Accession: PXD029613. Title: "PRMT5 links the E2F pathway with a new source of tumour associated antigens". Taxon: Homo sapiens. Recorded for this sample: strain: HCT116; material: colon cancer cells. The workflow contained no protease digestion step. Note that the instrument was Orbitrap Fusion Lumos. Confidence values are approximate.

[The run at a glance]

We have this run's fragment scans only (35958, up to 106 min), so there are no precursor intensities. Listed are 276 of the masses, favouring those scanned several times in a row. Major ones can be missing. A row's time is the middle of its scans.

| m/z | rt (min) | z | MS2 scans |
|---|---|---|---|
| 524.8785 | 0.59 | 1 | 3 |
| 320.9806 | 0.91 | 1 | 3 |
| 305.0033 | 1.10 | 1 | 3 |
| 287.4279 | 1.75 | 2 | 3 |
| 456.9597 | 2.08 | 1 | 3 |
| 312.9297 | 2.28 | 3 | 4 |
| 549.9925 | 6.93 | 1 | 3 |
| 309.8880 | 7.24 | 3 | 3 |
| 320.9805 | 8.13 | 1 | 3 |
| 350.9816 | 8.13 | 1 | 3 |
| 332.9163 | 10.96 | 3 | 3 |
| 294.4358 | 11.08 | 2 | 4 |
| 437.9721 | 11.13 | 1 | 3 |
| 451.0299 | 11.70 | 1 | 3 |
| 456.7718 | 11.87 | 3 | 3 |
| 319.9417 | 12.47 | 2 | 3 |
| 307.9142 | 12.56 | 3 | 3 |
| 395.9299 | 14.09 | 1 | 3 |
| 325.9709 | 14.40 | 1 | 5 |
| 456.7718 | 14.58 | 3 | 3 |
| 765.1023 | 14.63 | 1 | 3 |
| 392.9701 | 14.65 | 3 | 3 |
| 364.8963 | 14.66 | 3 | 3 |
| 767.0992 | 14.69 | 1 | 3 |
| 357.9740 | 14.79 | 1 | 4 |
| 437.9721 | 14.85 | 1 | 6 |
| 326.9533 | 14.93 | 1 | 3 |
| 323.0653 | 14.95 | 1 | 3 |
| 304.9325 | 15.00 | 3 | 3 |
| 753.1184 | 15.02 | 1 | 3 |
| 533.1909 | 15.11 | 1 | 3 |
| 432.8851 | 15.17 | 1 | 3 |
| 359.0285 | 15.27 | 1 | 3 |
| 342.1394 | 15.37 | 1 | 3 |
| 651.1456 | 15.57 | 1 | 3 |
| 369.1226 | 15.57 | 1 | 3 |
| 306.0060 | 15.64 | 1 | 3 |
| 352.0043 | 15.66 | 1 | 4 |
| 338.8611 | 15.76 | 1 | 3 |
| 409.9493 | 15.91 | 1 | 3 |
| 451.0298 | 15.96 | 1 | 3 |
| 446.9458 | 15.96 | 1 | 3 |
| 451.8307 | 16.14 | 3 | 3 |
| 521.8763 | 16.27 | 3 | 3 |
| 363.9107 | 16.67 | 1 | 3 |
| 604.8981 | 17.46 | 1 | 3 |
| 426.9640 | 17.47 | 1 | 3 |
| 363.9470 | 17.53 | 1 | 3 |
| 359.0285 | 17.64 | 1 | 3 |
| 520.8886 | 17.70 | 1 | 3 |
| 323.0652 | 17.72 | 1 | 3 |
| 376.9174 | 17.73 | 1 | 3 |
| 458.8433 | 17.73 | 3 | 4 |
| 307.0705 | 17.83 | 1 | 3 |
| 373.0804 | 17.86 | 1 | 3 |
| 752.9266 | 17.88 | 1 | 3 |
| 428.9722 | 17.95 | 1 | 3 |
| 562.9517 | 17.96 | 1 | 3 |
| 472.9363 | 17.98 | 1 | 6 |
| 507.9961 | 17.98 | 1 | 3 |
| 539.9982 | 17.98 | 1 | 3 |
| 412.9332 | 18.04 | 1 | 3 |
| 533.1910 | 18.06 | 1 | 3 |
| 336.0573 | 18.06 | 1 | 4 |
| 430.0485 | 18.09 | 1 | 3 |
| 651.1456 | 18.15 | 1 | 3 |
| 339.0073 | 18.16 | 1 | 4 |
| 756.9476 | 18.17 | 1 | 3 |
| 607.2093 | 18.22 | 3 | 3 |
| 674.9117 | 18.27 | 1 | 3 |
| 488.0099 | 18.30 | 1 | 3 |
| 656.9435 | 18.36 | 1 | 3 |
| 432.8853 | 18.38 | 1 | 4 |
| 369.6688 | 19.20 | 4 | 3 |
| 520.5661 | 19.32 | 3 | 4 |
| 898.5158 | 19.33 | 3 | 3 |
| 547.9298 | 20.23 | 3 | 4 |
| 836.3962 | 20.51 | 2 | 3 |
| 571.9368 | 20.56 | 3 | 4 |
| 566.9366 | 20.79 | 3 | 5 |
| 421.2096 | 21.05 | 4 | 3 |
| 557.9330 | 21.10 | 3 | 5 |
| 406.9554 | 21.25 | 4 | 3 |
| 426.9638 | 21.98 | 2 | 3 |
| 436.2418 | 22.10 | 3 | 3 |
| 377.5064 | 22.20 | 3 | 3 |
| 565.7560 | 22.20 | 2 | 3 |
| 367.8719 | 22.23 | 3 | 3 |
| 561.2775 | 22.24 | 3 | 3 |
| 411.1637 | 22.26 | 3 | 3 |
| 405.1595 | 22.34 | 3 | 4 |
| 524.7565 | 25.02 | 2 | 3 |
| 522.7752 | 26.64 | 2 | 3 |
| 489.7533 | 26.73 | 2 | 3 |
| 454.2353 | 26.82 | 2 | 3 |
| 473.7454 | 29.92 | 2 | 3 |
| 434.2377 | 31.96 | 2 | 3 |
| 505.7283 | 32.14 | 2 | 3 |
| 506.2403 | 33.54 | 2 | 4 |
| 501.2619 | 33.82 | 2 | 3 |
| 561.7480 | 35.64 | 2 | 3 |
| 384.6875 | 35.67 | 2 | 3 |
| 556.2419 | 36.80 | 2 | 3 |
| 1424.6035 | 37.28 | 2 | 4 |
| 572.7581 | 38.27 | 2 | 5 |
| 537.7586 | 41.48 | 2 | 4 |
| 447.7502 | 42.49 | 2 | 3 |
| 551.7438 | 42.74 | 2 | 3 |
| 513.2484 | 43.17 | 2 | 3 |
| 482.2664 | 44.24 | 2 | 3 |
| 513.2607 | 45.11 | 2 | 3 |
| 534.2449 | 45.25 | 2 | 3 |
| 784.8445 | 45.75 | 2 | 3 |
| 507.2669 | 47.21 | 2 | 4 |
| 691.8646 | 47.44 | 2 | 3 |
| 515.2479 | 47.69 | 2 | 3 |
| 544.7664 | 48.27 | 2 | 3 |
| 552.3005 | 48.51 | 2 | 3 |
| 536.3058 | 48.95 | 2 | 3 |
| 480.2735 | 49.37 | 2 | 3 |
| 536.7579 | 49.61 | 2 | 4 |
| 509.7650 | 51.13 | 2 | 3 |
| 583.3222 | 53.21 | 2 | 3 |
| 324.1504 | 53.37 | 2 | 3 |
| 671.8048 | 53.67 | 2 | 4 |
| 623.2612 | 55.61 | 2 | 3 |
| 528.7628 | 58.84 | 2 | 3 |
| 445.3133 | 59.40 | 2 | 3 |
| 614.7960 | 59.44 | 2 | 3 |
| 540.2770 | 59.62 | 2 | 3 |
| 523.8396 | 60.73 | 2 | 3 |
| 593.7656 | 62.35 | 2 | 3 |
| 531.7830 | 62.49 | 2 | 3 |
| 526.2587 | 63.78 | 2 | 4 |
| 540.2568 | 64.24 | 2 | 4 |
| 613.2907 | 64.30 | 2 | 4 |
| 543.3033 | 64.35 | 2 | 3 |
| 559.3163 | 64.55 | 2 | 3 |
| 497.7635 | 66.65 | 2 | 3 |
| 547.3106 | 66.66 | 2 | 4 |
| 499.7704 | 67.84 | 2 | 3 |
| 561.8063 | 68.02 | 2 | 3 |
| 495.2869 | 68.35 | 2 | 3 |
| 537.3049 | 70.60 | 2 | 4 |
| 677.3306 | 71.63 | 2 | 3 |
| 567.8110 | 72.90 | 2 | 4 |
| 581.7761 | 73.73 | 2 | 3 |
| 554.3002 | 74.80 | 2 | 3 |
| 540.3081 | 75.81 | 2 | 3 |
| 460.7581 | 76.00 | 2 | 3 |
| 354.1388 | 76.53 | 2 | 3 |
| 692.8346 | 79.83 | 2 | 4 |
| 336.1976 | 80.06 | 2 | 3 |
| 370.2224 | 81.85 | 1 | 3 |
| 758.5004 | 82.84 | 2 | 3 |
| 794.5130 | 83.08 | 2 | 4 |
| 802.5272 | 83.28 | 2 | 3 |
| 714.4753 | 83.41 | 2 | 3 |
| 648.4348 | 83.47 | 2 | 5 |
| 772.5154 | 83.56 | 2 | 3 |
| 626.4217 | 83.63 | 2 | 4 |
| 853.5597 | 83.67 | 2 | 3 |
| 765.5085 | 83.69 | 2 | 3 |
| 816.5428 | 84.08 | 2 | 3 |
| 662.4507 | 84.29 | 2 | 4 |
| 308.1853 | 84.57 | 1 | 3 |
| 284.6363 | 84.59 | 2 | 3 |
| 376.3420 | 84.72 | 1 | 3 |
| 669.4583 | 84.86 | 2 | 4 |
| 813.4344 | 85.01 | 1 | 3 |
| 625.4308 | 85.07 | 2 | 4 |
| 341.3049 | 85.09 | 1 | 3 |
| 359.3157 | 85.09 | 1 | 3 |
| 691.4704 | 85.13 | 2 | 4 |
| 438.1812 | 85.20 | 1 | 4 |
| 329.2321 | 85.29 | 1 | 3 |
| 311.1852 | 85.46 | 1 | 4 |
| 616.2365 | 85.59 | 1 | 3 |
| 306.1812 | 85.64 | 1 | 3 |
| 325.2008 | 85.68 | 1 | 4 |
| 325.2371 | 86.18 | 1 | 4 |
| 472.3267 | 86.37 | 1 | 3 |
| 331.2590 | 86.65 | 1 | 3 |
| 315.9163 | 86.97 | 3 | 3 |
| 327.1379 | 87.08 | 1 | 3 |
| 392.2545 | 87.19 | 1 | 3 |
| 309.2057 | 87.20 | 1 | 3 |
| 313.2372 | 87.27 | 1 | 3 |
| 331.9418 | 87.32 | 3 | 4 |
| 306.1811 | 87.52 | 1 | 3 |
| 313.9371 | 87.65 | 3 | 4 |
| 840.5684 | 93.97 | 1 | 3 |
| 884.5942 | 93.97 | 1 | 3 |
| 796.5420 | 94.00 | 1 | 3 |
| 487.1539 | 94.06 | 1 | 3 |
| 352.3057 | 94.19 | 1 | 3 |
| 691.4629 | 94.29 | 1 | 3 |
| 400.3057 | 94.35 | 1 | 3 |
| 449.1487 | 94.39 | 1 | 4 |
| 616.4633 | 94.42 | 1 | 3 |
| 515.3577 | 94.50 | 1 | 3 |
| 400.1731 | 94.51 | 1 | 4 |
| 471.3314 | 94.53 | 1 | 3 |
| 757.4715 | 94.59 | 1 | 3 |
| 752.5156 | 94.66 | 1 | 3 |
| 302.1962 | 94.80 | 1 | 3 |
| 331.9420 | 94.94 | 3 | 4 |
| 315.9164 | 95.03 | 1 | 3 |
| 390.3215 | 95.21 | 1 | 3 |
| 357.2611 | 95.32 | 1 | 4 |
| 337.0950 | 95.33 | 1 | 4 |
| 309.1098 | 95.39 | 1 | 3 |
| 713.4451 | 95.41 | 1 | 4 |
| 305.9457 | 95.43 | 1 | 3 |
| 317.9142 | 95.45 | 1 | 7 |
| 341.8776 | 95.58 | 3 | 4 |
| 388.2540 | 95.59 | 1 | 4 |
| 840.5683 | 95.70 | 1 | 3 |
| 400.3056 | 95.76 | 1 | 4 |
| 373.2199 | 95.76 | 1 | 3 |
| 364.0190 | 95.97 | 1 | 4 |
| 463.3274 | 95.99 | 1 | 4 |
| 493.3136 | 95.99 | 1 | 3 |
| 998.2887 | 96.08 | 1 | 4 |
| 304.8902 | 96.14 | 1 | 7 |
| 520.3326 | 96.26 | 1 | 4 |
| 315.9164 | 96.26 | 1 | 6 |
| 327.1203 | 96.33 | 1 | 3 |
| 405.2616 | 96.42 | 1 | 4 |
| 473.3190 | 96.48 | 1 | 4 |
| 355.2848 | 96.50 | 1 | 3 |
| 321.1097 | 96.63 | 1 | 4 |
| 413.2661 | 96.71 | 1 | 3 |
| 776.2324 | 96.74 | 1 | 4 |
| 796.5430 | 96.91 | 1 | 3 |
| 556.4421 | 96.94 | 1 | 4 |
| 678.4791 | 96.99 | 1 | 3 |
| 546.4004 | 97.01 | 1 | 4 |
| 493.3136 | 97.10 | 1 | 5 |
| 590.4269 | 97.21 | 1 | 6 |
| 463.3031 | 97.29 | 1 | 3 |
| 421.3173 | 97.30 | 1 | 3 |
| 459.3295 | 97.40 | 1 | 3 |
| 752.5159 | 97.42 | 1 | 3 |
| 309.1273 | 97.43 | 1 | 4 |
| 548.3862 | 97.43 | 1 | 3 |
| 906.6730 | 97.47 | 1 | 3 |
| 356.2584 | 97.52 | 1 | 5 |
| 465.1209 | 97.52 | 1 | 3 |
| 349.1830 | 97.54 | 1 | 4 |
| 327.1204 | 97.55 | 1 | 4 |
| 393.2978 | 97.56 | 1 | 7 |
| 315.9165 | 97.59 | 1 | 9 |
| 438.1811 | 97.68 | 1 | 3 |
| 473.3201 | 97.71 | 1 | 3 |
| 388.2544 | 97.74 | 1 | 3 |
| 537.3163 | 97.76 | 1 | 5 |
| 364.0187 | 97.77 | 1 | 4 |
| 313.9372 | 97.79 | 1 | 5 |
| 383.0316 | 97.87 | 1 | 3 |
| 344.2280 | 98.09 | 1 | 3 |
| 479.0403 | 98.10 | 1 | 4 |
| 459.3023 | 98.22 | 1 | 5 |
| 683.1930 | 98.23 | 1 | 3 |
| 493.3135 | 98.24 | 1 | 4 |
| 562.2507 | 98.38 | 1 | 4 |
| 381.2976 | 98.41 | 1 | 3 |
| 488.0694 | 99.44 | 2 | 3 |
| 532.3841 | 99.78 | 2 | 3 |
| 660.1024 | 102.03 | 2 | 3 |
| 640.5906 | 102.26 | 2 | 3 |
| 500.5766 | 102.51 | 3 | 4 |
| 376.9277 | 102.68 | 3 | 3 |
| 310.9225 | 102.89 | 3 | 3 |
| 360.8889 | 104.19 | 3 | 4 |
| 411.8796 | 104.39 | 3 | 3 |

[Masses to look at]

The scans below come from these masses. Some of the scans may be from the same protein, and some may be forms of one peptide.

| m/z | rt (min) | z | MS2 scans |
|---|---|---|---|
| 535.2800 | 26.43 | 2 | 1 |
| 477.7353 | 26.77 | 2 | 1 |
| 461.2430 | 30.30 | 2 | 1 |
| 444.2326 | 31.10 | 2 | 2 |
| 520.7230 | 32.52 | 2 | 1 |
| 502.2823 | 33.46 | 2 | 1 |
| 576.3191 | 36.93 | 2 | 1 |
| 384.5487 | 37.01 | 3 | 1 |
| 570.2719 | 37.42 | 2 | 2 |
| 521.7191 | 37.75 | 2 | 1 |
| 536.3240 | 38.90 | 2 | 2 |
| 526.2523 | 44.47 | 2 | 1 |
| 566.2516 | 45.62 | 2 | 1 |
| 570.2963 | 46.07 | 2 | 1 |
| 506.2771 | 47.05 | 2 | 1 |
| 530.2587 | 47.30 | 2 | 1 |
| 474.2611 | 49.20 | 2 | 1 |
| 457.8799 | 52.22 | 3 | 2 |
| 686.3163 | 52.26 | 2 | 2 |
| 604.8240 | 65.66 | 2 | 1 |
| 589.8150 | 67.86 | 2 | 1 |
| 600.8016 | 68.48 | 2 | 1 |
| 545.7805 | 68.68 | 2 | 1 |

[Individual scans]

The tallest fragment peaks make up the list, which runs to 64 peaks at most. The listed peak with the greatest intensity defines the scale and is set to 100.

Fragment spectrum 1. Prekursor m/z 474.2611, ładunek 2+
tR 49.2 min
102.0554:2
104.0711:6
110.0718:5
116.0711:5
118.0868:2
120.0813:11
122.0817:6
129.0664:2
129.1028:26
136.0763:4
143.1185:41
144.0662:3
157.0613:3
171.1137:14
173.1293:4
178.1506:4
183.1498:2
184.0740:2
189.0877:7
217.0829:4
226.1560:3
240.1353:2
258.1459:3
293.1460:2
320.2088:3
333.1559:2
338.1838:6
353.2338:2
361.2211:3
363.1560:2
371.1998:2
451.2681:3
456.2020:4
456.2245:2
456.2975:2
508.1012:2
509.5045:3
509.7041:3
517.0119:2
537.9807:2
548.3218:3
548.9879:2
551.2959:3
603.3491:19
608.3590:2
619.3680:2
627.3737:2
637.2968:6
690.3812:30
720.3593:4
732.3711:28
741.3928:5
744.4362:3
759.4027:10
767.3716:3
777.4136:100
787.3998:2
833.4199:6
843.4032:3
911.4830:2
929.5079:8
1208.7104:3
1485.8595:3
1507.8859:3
Matched peaks: 118.0868 -> y1 | 361.2211 -> y3 | 603.3491 -> y5 | 690.3812 -> y6 | 777.4136 -> y7 | 171.1137 -> b2 | 258.1459 -> b3 | 456.2975 -> y4-H2O | 759.4027 -> y7-H2O | 240.1353 -> b3-H2O | 143.1185 -> a2 | 189.0877 -> SE-CO internal | 217.0829 -> SE internal | 102.0554 -> E immonium
Proposed peptide: GLSSELRSV, 95%
Protein: Membrane-associated tyrosine- and threonine-specific cdc2-inhibitory kinase (PKMYT1, Q99640)

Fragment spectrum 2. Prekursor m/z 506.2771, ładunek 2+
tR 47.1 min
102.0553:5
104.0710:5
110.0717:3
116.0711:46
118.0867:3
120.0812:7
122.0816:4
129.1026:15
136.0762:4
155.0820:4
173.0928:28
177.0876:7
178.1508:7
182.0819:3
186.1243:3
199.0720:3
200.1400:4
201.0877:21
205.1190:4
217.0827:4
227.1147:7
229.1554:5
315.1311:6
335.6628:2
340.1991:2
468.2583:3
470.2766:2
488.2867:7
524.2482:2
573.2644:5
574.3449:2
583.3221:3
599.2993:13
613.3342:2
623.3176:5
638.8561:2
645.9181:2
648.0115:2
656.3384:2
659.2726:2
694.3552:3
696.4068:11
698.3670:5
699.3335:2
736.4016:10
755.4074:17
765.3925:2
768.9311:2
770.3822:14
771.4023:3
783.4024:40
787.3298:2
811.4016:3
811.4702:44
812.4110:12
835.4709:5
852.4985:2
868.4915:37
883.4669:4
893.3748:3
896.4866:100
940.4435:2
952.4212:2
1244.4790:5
Matched peaks: 116.0711 -> y1 | 229.1554 -> y2 | 811.4702 -> y7 | 201.0877 -> b2 | 573.2644 -> b5 | 335.6628 -> b6++ | 783.4024 -> b7 | 896.4866 -> b8 | 765.3925 -> b7-H2O | 173.0928 -> a2 | 755.4074 -> a7 | 868.4915 -> a8 | 199.0720 -> ES-H2O internal | 217.0827 -> ES internal | 102.0553 -> E immonium
Proposed peptide: AESERPILP, 98%
Protein: Microprocessor complex subunit DGCR8 (DGCR8, Q8WYQ5)
Likely co-fragmented peptide: AENVMQIHA, charge 2, m/z 506.75; its peaks: 227.1147 -> y2 | 315.1311 -> b3 | 340.1991 -> y3 | 468.2583 -> y4 | 599.2993 -> y5 | 698.3670 -> y6 | 812.4110 -> y7

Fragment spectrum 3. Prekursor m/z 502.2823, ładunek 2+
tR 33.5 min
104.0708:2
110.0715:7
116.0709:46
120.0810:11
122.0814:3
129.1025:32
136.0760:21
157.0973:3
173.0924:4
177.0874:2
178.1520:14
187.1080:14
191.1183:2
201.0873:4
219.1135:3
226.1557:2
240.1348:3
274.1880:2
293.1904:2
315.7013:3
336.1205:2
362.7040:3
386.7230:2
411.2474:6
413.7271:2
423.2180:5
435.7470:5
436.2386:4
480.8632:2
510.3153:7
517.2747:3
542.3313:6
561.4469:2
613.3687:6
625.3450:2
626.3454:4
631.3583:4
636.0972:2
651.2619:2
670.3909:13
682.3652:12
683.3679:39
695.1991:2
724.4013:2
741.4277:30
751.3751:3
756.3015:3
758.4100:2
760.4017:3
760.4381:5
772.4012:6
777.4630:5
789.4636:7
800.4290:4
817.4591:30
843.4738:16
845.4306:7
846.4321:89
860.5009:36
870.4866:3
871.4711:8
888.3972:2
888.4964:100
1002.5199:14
Matched peaks: 116.0709 -> y1 | 187.1080 -> y2 | 542.3313 -> b5 | 670.3909 -> b6 | 817.4591 -> b7 | 888.4964 -> b8 | 240.1348 -> b2-H2O | 800.4290 -> b7-NH3 | 870.4866 -> b8-H2O | 871.4711 -> b8-NH3 | 435.7470 -> b8-H2O++ | 436.2386 -> b8-NH3++ | 789.4636 -> a7 | 860.5009 -> a8 | 120.0810 -> F immonium
Proposed peptide: KEKGVQFAP, 99%
Protein: Alkyldihydroxyacetonephosphate synthase, peroxisomal (AGPS, O00116)
Likely co-fragmented peptide: GVYGDVHRV, charge 2, m/z 501.26; its peaks: 157.0973 -> b2 | 274.1880 -> y2 | 411.2474 -> y3 | 510.3153 -> y4 | 625.3450 -> y5 | 682.3652 -> y6 | 845.4306 -> y7

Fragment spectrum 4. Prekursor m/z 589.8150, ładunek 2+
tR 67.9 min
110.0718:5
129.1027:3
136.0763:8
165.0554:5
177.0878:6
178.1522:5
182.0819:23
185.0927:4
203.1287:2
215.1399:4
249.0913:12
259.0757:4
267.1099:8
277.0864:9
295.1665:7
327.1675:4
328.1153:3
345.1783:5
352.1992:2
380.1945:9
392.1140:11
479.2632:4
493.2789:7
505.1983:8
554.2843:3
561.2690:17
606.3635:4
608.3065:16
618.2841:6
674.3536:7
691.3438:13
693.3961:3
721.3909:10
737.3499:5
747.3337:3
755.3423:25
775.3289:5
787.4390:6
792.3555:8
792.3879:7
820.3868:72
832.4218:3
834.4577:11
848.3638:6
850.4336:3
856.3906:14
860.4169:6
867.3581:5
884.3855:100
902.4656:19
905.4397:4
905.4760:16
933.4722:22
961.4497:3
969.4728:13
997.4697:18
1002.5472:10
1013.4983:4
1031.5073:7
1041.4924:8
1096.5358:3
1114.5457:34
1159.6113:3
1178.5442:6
Matched peaks: nothing assigned
Proposed peptide: no confident match
Several fragments fit a peptide of similar m/z: M[+15.9949]EDLIHEIY, charge 2, m/z 589.77; its peaks: 182.0819 -> y1 | 277.0864 -> b2 | 295.1665 -> y2 | 392.1140 -> b3 | 505.1983 -> b4 | 561.2690 -> y4 | 618.2841 -> b5 | 674.3536 -> y5 | 755.3423 -> b6 | 787.4390 -> y6 | 884.3855 -> b7 | 902.4656 -> y7 | 997.4697 -> b8 | 1031.5073 -> y8

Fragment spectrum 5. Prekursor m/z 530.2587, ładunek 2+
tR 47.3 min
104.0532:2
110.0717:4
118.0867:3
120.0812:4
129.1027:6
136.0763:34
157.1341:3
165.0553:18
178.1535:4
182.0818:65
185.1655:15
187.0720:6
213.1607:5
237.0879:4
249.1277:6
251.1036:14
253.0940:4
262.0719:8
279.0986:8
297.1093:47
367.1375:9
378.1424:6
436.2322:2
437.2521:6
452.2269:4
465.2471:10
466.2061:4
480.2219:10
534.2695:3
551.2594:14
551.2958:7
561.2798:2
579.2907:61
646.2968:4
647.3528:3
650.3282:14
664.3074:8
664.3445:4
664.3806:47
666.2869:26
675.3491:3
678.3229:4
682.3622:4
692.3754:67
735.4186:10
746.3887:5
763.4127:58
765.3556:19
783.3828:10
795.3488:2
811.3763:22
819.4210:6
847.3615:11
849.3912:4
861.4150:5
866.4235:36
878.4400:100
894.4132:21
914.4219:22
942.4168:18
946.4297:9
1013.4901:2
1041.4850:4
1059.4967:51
Matched peaks: 182.0818 -> y1 | 297.1093 -> y2 | 847.3615 -> y7 | 946.4297 -> y8 | 213.1607 -> b2 | 465.2471 -> b4 | 579.2907 -> b5 | 692.3754 -> b6 | 763.4127 -> b7 | 878.4400 -> b8 | 279.0986 -> y2-H2O | 561.2798 -> b5-H2O | 675.3491 -> b6-NH3 | 746.3887 -> b7-NH3 | 861.4150 -> b8-NH3 | 185.1655 -> a2 | 437.2521 -> a4 | 551.2958 -> a5 | 664.3806 -> a6 | 735.4186 -> a7 | 187.0720 -> AD internal | 253.0940 -> DH internal | 367.1375 -> DHN internal | 436.2322 -> HNIA internal | 466.2061 -> VDHN internal | 480.2219 -> DHNI internal | 110.0717 -> H immonium | 136.0763 -> Y immonium
Proposed peptide: IVDHNIADY, 99%
Protein: Pre-mRNA-processing-splicing factor 8 (PRPF8, Q6P2Q9)

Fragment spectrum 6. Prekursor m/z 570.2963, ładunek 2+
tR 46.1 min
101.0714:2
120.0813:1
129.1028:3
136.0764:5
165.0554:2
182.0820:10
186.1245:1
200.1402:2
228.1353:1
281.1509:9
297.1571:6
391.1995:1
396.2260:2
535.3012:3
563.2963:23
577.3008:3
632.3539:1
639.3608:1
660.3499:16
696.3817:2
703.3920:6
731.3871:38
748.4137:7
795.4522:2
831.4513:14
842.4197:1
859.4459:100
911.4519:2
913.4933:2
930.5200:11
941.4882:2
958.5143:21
Matched peaks: 182.0820 -> y1 | 281.1509 -> y2 | 577.3008 -> y5 | 563.2963 -> b5 | 660.3499 -> b6 | 731.3871 -> b7 | 859.4459 -> b8 | 958.5143 -> b9 | 391.1995 -> y3-H2O | 842.4197 -> b8-NH3 | 941.4882 -> b9-NH3 | 535.3012 -> a5 | 632.3539 -> a6 | 703.3920 -> a7 | 831.4513 -> a8 | 930.5200 -> a9 | 200.1402 -> QV-CO internal | 228.1353 -> QV internal | 297.1571 -> PAQ internal | 396.2260 -> PAQV internal | 101.0714 -> Q immonium | 136.0764 -> Y immonium
Proposed peptide: SRVGYPAQVY, 99%
Protein: Signal-induced proliferation-associated 1-like protein 3 (SIPA1L3, O60292)

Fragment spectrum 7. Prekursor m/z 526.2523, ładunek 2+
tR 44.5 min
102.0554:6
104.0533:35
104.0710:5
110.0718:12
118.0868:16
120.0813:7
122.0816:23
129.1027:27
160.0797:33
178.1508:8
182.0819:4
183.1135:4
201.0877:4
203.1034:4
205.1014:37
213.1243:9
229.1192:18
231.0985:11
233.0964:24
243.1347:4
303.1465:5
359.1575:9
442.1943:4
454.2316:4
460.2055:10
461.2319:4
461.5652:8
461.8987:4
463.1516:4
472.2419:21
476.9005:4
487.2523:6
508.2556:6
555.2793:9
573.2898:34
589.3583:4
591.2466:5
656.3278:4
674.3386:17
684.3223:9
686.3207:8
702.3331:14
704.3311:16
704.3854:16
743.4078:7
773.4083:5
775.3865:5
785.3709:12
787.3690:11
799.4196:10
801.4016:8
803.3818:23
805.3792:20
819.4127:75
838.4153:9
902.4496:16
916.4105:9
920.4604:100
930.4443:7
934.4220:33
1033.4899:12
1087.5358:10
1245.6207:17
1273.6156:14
Matched peaks: 118.0868 -> y1 | 589.3583 -> y5 | 704.3854 -> y6 | 819.4127 -> y7 | 920.4604 -> y8 | 233.0964 -> b2 | 463.1516 -> b4 | 591.2466 -> b5 | 704.3311 -> b6 | 805.3792 -> b7 | 934.4220 -> b8 | 229.1192 -> y2-H2O | 801.4016 -> y7-H2O | 902.4496 -> y8-H2O | 686.3207 -> b6-H2O | 787.3690 -> b7-H2O | 916.4105 -> b8-H2O | 205.1014 -> a2 | 203.1034 -> TE-CO internal | 231.0985 -> TE internal | 359.1575 -> DDK internal | 460.2055 -> TDDK internal | 472.2419 -> DDKI internal | 102.0554 -> E immonium | 104.0533 -> M immonium
Proposed peptide: MTDDKITEV, 99%
Protein: Proliferation marker protein Ki-67 (MKI67, P46013)

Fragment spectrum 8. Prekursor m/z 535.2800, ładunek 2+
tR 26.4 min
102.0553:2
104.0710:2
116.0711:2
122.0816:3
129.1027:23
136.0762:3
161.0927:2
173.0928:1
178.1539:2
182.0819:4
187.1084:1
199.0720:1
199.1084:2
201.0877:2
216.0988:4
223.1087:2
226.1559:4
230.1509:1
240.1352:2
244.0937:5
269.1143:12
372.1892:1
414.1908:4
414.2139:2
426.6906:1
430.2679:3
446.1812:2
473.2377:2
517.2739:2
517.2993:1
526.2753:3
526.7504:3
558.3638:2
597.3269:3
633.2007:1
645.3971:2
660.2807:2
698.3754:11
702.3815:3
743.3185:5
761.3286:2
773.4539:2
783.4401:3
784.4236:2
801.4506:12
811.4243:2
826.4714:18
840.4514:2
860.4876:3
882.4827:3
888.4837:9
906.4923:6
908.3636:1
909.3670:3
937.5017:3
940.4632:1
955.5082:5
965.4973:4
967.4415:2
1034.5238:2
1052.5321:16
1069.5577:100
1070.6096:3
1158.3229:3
Matched peaks: 182.0819 -> y1 | 269.1143 -> y2 | 597.3269 -> y5 | 698.3754 -> y6 | 826.4714 -> y7 | 955.5082 -> y8 | 244.0937 -> b2 | 372.1892 -> b3 | 473.2377 -> b4 | 702.3815 -> b6 | 801.4506 -> b7 | 888.4837 -> b8 | 937.5017 -> y8-H2O | 783.4401 -> b7-H2O | 784.4236 -> b7-NH3 | 216.0988 -> a2 | 773.4539 -> a7 | 860.4876 -> a8 | 526.2753 -> precursor-H2O++ | 1069.5577 -> precursor | 430.2679 -> TTKV internal | 102.0553 -> E immonium | 136.0762 -> Y immonium
Proposed peptide: NEKTTKVSY, 99%
Protein: Proliferation marker protein Ki-67 (MKI67, P46013)

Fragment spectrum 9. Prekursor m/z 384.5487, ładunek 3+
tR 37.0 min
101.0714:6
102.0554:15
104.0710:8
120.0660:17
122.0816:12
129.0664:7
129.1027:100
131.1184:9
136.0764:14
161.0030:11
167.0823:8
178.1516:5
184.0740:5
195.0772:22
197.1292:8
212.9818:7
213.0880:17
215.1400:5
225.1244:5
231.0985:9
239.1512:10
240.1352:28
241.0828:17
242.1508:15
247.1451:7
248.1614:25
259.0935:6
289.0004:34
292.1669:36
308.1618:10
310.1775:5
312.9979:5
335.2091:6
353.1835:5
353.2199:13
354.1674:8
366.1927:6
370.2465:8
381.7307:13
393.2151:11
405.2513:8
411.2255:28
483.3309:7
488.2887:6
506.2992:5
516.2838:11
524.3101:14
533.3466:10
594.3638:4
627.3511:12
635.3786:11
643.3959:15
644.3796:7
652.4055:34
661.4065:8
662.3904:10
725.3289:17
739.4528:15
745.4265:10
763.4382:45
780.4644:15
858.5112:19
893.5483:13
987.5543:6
Matched peaks: 120.0660 -> y1 | 248.1614 -> y2 | 411.2255 -> y3 | 524.3101 -> y4 | 652.4055 -> y5 | 780.4644 -> y6 | 893.5483 -> y7 | 259.0935 -> b2 | 393.2151 -> y3-H2O | 506.2992 -> y4-H2O | 635.3786 -> y5-NH3 | 763.4382 -> y6-NH3 | 381.7307 -> y6-H2O++ | 241.0828 -> b2-H2O | 354.1674 -> b3-H2O | 102.0554 -> a1 | 231.0985 -> a2 | 370.2465 -> LQK internal | 405.2513 -> KIY internal | 483.3309 -> LQKI internal | 533.3466 -> KIYK internal | 101.0714 -> Q immonium | 136.0764 -> Y immonium
Proposed peptide: EELQKIYKT, 99%
Protein: Sorting nexin-14 (SNX14, Q9Y5W7)

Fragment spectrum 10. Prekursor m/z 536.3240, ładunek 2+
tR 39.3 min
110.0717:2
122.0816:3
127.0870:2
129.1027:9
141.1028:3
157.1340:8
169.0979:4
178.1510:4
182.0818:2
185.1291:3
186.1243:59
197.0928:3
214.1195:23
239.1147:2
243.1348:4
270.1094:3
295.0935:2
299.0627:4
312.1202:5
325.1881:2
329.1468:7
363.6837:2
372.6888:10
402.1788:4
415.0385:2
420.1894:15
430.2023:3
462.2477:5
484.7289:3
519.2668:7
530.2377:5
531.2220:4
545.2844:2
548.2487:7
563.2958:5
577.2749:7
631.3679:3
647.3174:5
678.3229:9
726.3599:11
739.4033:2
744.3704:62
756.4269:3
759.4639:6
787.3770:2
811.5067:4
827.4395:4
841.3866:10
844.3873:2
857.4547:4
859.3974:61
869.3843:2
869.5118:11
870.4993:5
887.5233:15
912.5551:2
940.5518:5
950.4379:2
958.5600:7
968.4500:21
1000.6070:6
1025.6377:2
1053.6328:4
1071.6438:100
Matched peaks: 631.3679 -> y5 | 759.4639 -> y6 | 887.5233 -> y7 | 1000.6070 -> y8 | 185.1291 -> b2 | 811.5067 -> b7 | 940.5518 -> b8 | 243.1348 -> y2-H2O | 869.5118 -> y7-H2O | 870.4993 -> y7-NH3 | 157.1340 -> a2 | 912.5551 -> a8 | 1071.6438 -> precursor
Proposed peptide: ALQKKLEEL, 90%
Protein: Dual specificity mitogen-activated protein kinase kinase 1 (MAP2K1, Q02750)
Likely co-fragmented peptide: NVDPVQHTY, charge 2, m/z 536.76; its peaks: 182.0818 -> y1 | 214.1195 -> b2 | 329.1468 -> b3 | 420.1894 -> y3 | 548.2487 -> y4 | 647.3174 -> y5 | 744.3704 -> y6 | 859.3974 -> y7

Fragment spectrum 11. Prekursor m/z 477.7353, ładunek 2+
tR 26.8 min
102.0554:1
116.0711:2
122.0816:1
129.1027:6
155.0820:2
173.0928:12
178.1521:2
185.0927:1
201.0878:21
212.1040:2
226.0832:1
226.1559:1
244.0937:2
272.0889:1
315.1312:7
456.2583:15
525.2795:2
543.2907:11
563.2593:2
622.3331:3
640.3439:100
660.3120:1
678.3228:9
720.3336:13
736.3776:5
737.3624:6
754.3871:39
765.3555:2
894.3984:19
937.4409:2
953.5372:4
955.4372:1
Matched peaks: 116.0711 -> y1 | 456.2583 -> y4 | 543.2907 -> y5 | 640.3439 -> y6 | 754.3871 -> y7 | 201.0878 -> b2 | 315.1312 -> b3 | 185.0927 -> y2-H2O | 525.2795 -> y5-H2O | 622.3331 -> y6-H2O | 736.3776 -> y7-H2O | 737.3624 -> y7-NH3 | 173.0928 -> a2 | 212.1040 -> NP internal | 226.0832 -> EN-H2O internal | 244.0937 -> EN internal | 102.0554 -> E immonium
Proposed peptide: AENPSPRSP, 99%
Protein: Denticleless protein homolog (DTL, Q9NZJ0)

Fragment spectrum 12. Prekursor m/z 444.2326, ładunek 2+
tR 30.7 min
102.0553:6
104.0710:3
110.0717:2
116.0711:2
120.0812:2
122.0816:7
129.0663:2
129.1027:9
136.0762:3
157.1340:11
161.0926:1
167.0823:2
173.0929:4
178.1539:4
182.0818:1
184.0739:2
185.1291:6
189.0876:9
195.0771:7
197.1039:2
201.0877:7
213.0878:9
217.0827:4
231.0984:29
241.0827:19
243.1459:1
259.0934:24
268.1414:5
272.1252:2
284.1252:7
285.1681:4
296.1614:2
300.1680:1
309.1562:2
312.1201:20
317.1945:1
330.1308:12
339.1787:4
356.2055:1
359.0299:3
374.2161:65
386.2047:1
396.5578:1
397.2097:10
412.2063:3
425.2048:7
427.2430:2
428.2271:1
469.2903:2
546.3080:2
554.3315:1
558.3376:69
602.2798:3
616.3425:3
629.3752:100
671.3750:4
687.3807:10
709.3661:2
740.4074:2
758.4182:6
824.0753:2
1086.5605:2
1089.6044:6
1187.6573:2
Matched peaks: 161.0926 -> y2 | 317.1945 -> y3 | 374.2161 -> y4 | 558.3376 -> y6 | 629.3752 -> y7 | 758.4182 -> y8 | 259.0934 -> b2 | 330.1308 -> b3 | 300.1680 -> y3-NH3 | 356.2055 -> y4-H2O | 428.2271 -> y5-NH3 | 740.4074 -> y8-H2O | 241.0827 -> b2-H2O | 312.1201 -> b3-H2O | 425.2048 -> b4-H2O | 709.3661 -> b7-H2O | 102.0553 -> a1 | 231.0984 -> a2 | 129.0663 -> AG internal | 157.1340 -> AL-CO internal | 173.0929 -> EA-CO internal | 185.1291 -> AL internal | 201.0877 -> EA internal | 285.1681 -> AGR internal
Proposed peptide: EEALAGRAA, 99%
Protein: Centrosomal protein CCDC61 (CCDC61, Q9Y6R9)

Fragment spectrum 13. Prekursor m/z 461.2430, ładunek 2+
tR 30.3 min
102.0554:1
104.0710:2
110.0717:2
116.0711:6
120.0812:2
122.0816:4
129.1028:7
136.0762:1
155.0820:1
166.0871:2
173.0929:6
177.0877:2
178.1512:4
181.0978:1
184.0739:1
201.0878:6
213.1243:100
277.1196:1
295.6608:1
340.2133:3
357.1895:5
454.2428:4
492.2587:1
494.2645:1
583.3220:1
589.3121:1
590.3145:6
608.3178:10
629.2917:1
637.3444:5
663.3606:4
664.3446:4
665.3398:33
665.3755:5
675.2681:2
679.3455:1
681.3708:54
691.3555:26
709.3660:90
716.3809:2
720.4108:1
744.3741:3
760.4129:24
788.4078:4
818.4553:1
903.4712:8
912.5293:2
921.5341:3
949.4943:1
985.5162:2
Matched peaks: nothing assigned
Proposed peptide: unidentified

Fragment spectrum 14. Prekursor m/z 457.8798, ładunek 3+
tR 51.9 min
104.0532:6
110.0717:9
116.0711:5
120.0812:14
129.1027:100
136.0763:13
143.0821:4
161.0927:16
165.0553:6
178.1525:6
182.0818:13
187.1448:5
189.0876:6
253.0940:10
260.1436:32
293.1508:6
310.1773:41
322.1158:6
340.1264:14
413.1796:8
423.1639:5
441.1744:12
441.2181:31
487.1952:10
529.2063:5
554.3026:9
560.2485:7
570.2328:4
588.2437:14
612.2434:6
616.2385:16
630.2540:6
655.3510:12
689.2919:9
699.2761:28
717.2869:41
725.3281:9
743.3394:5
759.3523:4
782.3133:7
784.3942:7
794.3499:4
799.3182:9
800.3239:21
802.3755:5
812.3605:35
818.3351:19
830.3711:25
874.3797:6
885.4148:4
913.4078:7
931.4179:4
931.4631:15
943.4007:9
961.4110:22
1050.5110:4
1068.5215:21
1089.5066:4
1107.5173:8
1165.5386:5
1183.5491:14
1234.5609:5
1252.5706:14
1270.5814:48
Matched peaks: 182.0818 -> y1 | 310.1773 -> y2 | 441.2181 -> y3 | 554.3026 -> y4 | 655.3510 -> y5 | 784.3942 -> y6 | 931.4631 -> y7 | 1068.5215 -> y8 | 1183.5491 -> y9 | 1270.5814 -> y10 | 189.0876 -> b2 | 441.1744 -> b4 | 588.2437 -> b5 | 717.2869 -> b6 | 818.3351 -> b7 | 931.4179 -> b8 | 293.1508 -> y2-NH3 | 1050.5110 -> y8-H2O | 1165.5386 -> y9-H2O | 1252.5706 -> y10-H2O | 423.1639 -> b4-H2O | 570.2328 -> b5-H2O | 699.2761 -> b6-H2O | 800.3239 -> b7-H2O | 913.4078 -> b8-H2O | 161.0927 -> a2 | 413.1796 -> a4 | 560.2485 -> a5 | 689.2919 -> a6 | 253.0940 -> DH internal | 260.1436 -> MK internal | 322.1158 -> SDH-H2O internal | 340.1264 -> SDH internal | 487.1952 -> SDHF internal | 529.2063 -> DHFE internal | 104.0532 -> M immonium | 110.0717 -> H immonium | 120.0812 -> F immonium | 136.0763 -> Y immonium
Proposed peptide: TSDHFETIMKY, 99%
Protein: Bifunctional glutamate/proline--tRNA ligase (EPRS1, P07814)

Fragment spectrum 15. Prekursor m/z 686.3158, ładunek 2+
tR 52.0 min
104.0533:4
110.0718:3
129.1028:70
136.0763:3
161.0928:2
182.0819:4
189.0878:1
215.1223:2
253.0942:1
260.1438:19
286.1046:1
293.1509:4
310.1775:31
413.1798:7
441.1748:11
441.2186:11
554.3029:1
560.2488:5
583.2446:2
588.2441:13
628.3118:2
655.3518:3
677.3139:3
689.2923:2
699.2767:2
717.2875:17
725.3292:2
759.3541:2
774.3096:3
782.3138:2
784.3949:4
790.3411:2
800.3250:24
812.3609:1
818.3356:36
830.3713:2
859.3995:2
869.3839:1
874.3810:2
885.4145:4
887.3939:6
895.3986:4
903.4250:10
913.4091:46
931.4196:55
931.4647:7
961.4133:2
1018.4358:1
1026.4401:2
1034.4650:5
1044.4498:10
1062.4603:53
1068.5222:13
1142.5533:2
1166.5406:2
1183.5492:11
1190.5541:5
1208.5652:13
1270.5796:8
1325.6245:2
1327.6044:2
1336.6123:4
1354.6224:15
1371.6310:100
Same neutral mass as scan 14, at another charge and at about the same time. Recurring here: that scan's y3, y4, y5, y6, y7, y8, y9 and y10.
Matched peaks: 182.0819 -> y1 | 310.1775 -> y2 | 441.2186 -> y3 | 554.3029 -> y4 | 655.3518 -> y5 | 784.3949 -> y6 | 931.4647 -> y7 | 1068.5222 -> y8 | 1183.5492 -> y9 | 1270.5796 -> y10 | 189.0878 -> b2 | 441.1748 -> b4 | 588.2441 -> b5 | 717.2875 -> b6 | 818.3356 -> b7 | 931.4196 -> b8 | 1062.4603 -> b9 | 1190.5541 -> b10 | 293.1509 -> y2-NH3 | 286.1046 -> b3-H2O | 699.2767 -> b6-H2O | 800.3250 -> b7-H2O | 913.4091 -> b8-H2O | 1044.4498 -> b9-H2O | 161.0928 -> a2 | 413.1798 -> a4 | 560.2488 -> a5 | 689.2923 -> a6 | 790.3411 -> a7 | 903.4250 -> a8 | 1034.4650 -> a9 | 677.3139 -> precursor-H2O++ | 1371.6310 -> precursor | 253.0942 -> DH internal | 260.1438 -> MK internal | 104.0533 -> M immonium | 110.0718 -> H immonium | 136.0763 -> Y immonium
Proposed peptide: TSDHFETIMKY, 99%
Protein: Bifunctional glutamate/proline--tRNA ligase (EPRS1, P07814)

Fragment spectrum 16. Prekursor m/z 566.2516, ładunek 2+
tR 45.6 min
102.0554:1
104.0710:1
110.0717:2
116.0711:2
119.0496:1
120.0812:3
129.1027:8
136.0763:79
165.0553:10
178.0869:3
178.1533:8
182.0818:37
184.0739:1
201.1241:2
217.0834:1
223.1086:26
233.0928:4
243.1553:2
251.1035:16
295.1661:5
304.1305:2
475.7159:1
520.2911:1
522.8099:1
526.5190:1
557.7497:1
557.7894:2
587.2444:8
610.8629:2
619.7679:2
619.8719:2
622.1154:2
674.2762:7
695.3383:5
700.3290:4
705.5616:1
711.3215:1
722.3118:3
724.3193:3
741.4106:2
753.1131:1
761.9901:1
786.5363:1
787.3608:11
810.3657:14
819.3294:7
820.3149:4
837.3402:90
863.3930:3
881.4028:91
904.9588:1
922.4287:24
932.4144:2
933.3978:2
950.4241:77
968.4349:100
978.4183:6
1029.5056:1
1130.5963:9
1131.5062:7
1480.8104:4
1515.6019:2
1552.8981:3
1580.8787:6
Matched peaks: 182.0818 -> y1 | 295.1661 -> y2 | 695.3383 -> y5 | 810.3657 -> y6 | 881.4028 -> y7 | 968.4349 -> y8 | 251.1035 -> b2 | 722.3118 -> b6 | 837.3402 -> b7 | 950.4241 -> b8 | 475.7159 -> b8++ | 863.3930 -> y7-H2O | 233.0928 -> b2-H2O | 304.1305 -> b3-H2O | 819.3294 -> b7-H2O | 820.3149 -> b7-NH3 | 932.4144 -> b8-H2O | 933.3978 -> b8-NH3 | 223.1086 -> a2 | 922.4287 -> a8 | 1131.5062 -> precursor | 102.0554 -> E immonium | 136.0763 -> Y immonium
Proposed peptide: YSADREDLY, 99%
Protein: Pre-mRNA-processing-splicing factor 8 (PRPF8, Q6P2Q9)

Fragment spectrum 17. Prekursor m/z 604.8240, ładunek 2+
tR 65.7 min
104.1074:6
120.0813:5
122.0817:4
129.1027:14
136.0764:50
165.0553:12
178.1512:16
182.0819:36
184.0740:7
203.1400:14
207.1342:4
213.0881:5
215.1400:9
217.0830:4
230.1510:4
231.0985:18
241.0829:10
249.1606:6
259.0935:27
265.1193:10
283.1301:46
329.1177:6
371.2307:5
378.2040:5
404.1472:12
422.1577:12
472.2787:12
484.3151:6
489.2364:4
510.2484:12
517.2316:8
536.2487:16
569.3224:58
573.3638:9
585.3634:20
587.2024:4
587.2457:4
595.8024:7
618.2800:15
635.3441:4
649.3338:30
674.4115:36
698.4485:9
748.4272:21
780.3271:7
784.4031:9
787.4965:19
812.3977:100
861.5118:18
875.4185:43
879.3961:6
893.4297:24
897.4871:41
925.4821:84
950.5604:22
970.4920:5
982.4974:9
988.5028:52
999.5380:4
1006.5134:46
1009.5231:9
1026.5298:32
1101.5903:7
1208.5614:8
Matched peaks: 203.1400 -> y2 | 573.3638 -> y5 | 674.4115 -> y6 | 787.4965 -> y7 | 950.5604 -> y8 | 259.0935 -> b2 | 422.1577 -> b3 | 893.4297 -> b7 | 1006.5134 -> b8 | 241.0829 -> b2-H2O | 404.1472 -> b3-H2O | 517.2316 -> b4-H2O | 618.2800 -> b5-H2O | 875.4185 -> b7-H2O | 988.5028 -> b8-H2O | 1101.5903 -> b9-H2O | 231.0985 -> a2 | 371.2307 -> KEL internal | 378.2040 -> YLT internal | 472.2787 -> LTKE internal | 484.3151 -> KELL internal | 136.0764 -> Y immonium
Proposed peptide: EEYLTKELLA, 99%
Protein: BAG family molecular chaperone regulator 3 (BAG3, O95817)

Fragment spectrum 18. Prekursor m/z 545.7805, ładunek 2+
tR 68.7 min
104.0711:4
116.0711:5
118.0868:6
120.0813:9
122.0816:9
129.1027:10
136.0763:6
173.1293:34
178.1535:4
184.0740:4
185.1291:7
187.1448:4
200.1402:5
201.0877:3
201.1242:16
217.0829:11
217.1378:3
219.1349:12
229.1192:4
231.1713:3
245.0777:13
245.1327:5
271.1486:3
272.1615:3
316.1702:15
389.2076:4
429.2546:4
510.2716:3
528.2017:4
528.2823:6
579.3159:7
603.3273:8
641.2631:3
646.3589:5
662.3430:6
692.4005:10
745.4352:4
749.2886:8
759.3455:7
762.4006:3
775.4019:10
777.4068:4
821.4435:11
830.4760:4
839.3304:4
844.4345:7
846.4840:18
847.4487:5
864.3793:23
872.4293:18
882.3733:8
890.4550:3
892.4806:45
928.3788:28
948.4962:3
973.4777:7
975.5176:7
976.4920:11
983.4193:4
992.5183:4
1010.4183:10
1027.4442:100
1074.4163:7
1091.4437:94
Matched peaks: 118.0868 -> y1 | 219.1349 -> y2 | 745.4352 -> y6 | 846.4840 -> y7 | 245.0777 -> b2 | 759.3455 -> b6 | 872.4293 -> b7 | 973.4777 -> b8 | 201.1242 -> y2-H2O | 217.0829 -> a2 | 844.4345 -> a7
Proposed peptide: DETARWITV, 99%
Protein: Transmembrane protein 11, mitochondrial (TMEM11, P17152)

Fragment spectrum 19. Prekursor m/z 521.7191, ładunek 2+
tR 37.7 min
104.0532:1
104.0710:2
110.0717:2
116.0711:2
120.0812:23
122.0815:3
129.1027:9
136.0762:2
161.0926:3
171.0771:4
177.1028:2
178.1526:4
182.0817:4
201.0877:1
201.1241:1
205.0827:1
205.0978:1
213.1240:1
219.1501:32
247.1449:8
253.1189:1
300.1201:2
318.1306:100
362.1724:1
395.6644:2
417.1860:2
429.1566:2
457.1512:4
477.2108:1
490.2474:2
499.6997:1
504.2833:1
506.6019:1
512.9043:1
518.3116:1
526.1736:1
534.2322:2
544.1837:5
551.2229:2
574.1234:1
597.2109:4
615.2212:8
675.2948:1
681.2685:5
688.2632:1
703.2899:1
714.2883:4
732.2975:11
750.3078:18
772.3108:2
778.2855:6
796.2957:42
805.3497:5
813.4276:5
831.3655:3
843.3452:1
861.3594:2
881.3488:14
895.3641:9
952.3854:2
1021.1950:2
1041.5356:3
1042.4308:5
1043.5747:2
Matched peaks: 182.0817 -> y1 | 253.1189 -> y2 | 477.2108 -> y4 | 534.2322 -> y5 | 681.2685 -> y6 | 796.2957 -> y7 | 895.3641 -> y8 | 247.1449 -> b2 | 362.1724 -> b3 | 703.2899 -> b6 | 395.6644 -> b7++ | 861.3594 -> b8 | 732.2975 -> y7-CH4SO | 778.2855 -> y7-H2O | 831.3655 -> y8-CH4SO | 772.3108 -> b7-H2O | 843.3452 -> b8-H2O | 219.1501 -> a2 | 675.2948 -> a6 | 1042.4308 -> precursor | 429.1566 -> M[+15.9949]GHS internal | 457.1512 -> DM[+15.9949]GH internal | 104.0532 -> M immonium | 110.0717 -> H immonium | 120.0812 -> F immonium | 136.0762 -> Y immonium
Proposed peptide: FVDM[+15.9949]GHSAY, 99%
Protein: Heat shock 70 kDa protein 4 (HSPA4, P34932)

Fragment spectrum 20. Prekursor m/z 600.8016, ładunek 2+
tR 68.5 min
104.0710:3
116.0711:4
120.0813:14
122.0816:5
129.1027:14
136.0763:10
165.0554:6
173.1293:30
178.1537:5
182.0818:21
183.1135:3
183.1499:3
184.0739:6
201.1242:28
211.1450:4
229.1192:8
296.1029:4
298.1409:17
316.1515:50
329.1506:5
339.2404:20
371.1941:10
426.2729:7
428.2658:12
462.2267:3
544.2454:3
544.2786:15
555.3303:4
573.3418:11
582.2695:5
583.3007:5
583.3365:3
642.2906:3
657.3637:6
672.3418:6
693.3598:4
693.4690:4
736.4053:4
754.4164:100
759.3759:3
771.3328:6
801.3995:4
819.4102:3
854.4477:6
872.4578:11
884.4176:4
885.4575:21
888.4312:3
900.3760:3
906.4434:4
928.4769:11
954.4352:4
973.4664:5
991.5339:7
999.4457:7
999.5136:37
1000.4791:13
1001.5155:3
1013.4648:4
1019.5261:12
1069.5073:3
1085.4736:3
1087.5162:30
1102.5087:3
Matched peaks: 182.0818 -> y1 | 329.1506 -> y2 | 544.2786 -> y4 | 657.3637 -> y5 | 754.4164 -> y6 | 885.4575 -> y7 | 1000.4791 -> y8 | 1087.5162 -> y9 | 201.1242 -> b2 | 316.1515 -> b3 | 544.2454 -> b5 | 872.4578 -> b8 | 1019.5261 -> b9 | 736.4053 -> y6-H2O | 1069.5073 -> y9-H2O | 183.1135 -> b2-H2O | 298.1409 -> b3-H2O | 854.4477 -> b8-H2O | 1001.5155 -> b9-H2O | 173.1293 -> a2 | 991.5339 -> a9 | 183.1499 -> PL-CO internal | 211.1450 -> PL internal | 339.2404 -> PLK internal | 426.2729 -> PLKS internal | 573.3418 -> PLKSF internal | 120.0813 -> F immonium | 136.0763 -> Y immonium
Proposed peptide: LSDMPLKSFY, 99%
Protein: UDP-glucose:glycoprotein glucosyltransferase 1 (UGGT1, Q9NYU2)

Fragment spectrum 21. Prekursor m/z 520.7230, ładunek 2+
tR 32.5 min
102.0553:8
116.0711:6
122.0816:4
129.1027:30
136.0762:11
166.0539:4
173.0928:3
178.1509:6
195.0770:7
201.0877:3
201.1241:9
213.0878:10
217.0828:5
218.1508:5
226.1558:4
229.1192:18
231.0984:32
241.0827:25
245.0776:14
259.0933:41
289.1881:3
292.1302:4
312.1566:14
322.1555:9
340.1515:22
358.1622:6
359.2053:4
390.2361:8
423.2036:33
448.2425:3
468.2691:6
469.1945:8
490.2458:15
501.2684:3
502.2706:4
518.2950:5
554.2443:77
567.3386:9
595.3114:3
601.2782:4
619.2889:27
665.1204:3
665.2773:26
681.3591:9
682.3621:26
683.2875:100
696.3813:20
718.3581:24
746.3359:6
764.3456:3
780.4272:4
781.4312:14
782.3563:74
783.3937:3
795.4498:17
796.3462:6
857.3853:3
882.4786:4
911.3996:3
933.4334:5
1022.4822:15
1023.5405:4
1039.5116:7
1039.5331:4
Matched peaks: 166.0539 -> y1 | 322.1555 -> y2 | 423.2036 -> y3 | 554.2443 -> y4 | 683.2875 -> y5 | 782.3563 -> y6 | 911.3996 -> y7 | 259.0933 -> b2 | 358.1622 -> b3 | 359.2053 -> y3-CH4SO | 490.2458 -> y4-CH4SO | 619.2889 -> y5-CH4SO | 665.2773 -> y5-H2O | 718.3581 -> y6-CH4SO | 764.3456 -> y6-H2O | 241.0827 -> b2-H2O | 340.1515 -> b3-H2O | 469.1945 -> b4-H2O | 857.3853 -> b7-H2O | 102.0553 -> a1 | 231.0984 -> a2 | 201.1241 -> EV-CO internal | 229.1192 -> EV internal
Proposed peptide: EEVEMTRM[+15.9949], 99%
Protein: Mitochondrial-processing peptidase subunit alpha (PMPCA, Q10713)

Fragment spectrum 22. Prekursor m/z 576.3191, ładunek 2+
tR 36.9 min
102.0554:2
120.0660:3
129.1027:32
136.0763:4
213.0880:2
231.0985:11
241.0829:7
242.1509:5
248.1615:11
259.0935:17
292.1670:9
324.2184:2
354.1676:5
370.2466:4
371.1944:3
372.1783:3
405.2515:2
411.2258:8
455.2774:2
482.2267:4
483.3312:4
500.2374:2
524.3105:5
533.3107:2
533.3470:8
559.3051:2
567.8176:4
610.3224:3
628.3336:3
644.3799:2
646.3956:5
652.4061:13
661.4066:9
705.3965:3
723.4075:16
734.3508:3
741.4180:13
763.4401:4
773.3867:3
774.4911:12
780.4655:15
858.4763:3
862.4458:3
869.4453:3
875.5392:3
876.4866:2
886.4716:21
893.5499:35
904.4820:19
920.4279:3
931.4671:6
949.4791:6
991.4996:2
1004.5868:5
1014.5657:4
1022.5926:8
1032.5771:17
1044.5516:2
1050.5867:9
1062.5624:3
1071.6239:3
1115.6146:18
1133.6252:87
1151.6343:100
The same neutral mass as scan 9, in a different charge state and at about the same time. Recurring here: scan 9's b2, y1, y2, y3, y4, y5, y6 and y7.
Matched peaks: 120.0660 -> y1 | 248.1615 -> y2 | 411.2258 -> y3 | 524.3105 -> y4 | 652.4061 -> y5 | 780.4655 -> y6 | 893.5499 -> y7 | 1022.5926 -> y8 | 259.0935 -> b2 | 372.1783 -> b3 | 500.2374 -> b4 | 628.3336 -> b5 | 741.4180 -> b6 | 904.4820 -> b7 | 1032.5771 -> b8 | 763.4401 -> y6-NH3 | 875.5392 -> y7-H2O | 1004.5868 -> y8-H2O | 241.0829 -> b2-H2O | 354.1676 -> b3-H2O | 482.2267 -> b4-H2O | 610.3224 -> b5-H2O | 723.4075 -> b6-H2O | 886.4716 -> b7-H2O | 1014.5657 -> b8-H2O | 102.0554 -> a1 | 231.0985 -> a2 | 876.4866 -> a7 | 1151.6343 -> precursor | 242.1509 -> LQ internal | 292.1670 -> YK internal | 370.2466 -> LQK internal | 371.1944 -> ELQ internal | 405.2515 -> KIY internal | 483.3312 -> LQKI internal | 533.3107 -> QKIY internal | 533.3470 -> KIYK internal | 136.0763 -> Y immonium
Proposed peptide: EELQKIYKT, 99%
Protein: Sorting nexin-14 (SNX14, Q9Y5W7)

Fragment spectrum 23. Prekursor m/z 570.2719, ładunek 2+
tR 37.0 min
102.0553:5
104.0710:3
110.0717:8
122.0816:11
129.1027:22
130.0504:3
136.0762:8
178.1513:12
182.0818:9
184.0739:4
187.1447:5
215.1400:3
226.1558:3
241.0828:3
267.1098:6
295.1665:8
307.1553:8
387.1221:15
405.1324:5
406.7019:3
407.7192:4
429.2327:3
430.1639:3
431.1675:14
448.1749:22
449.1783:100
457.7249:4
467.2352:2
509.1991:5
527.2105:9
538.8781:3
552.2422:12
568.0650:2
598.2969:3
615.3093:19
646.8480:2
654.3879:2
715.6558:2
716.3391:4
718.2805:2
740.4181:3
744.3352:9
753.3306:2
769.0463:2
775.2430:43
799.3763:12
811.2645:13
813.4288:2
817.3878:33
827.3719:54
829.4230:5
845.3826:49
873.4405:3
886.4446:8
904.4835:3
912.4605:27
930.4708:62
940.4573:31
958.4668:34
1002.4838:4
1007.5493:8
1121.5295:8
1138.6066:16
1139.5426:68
Matched peaks: 182.0818 -> y1 | 295.1665 -> y2 | 873.4405 -> y7 | 1002.4838 -> y8 | 267.1098 -> b2 | 744.3352 -> b6 | 845.3826 -> b7 | 958.4668 -> b8 | 827.3719 -> b7-H2O | 940.4573 -> b8-H2O | 716.3391 -> a6 | 817.3878 -> a7 | 930.4708 -> a8 | 1139.5426 -> precursor | 102.0553 -> E immonium | 110.0717 -> H immonium | 136.0762 -> Y immonium
Proposed peptide: HEKEGYTIY, 99%
Protein: Clustered mitochondria protein homolog (CLUH, O75153)

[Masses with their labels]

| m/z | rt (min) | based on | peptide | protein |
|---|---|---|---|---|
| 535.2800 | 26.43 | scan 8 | NEKTTKVSY | MKI67 |
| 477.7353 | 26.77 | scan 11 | AENPSPRSP | DTL |
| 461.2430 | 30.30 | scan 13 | unknown | - |
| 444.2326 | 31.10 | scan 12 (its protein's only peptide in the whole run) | EEALAGRAA | CCDC61 (rests on one peptide) |
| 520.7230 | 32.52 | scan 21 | EEVEMTRM[+15.9949] | PMPCA |
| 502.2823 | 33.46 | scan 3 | KEKGVQFAP | AGPS |
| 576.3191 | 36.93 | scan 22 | EELQKIYKT | SNX14 |
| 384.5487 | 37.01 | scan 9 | EELQKIYKT | SNX14 |
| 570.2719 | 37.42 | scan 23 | HEKEGYTIY | CLUH |
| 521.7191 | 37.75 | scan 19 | FVDM[+15.9949]GHSAY | HSPA4 |
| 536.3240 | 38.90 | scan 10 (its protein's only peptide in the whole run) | ALQKKLEEL | MAP2K1 (rests on one peptide) |
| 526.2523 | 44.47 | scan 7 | MTDDKITEV | MKI67 |
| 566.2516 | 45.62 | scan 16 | YSADREDLY | PRPF8 |
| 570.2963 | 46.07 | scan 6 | SRVGYPAQVY | SIPA1L3 |
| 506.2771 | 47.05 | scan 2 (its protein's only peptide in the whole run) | AESERPILP | DGCR8 (rests on one peptide) |
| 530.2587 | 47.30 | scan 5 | IVDHNIADY | PRPF8 |
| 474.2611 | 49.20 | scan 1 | GLSSELRSV | PKMYT1 |
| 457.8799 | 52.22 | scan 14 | TSDHFETIMKY | EPRS1 |
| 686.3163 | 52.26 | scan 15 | TSDHFETIMKY | EPRS1 |
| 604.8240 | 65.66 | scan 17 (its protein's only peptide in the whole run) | EEYLTKELLA | BAG3 (rests on one peptide) |
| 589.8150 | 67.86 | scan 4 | unknown | - |
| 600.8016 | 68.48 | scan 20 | LSDMPLKSFY | UGGT1 |
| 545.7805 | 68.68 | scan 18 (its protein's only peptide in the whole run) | DETARWITV | TMEM11 (rests on one peptide) |

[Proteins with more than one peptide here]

- Scans 5 and 16: 2 peptides of Pre-mRNA-processing-splicing factor 8 (PRPF8, Q6P2Q9). These scans cover residues 1000-1008 and 2326-2334 of its 2335 residues.
- Scans 7 and 8: 2 peptides of Proliferation marker protein Ki-67 (MKI67, P46013). These scans cover residues 1729-1737 and 1971-1979 of its 3256 residues.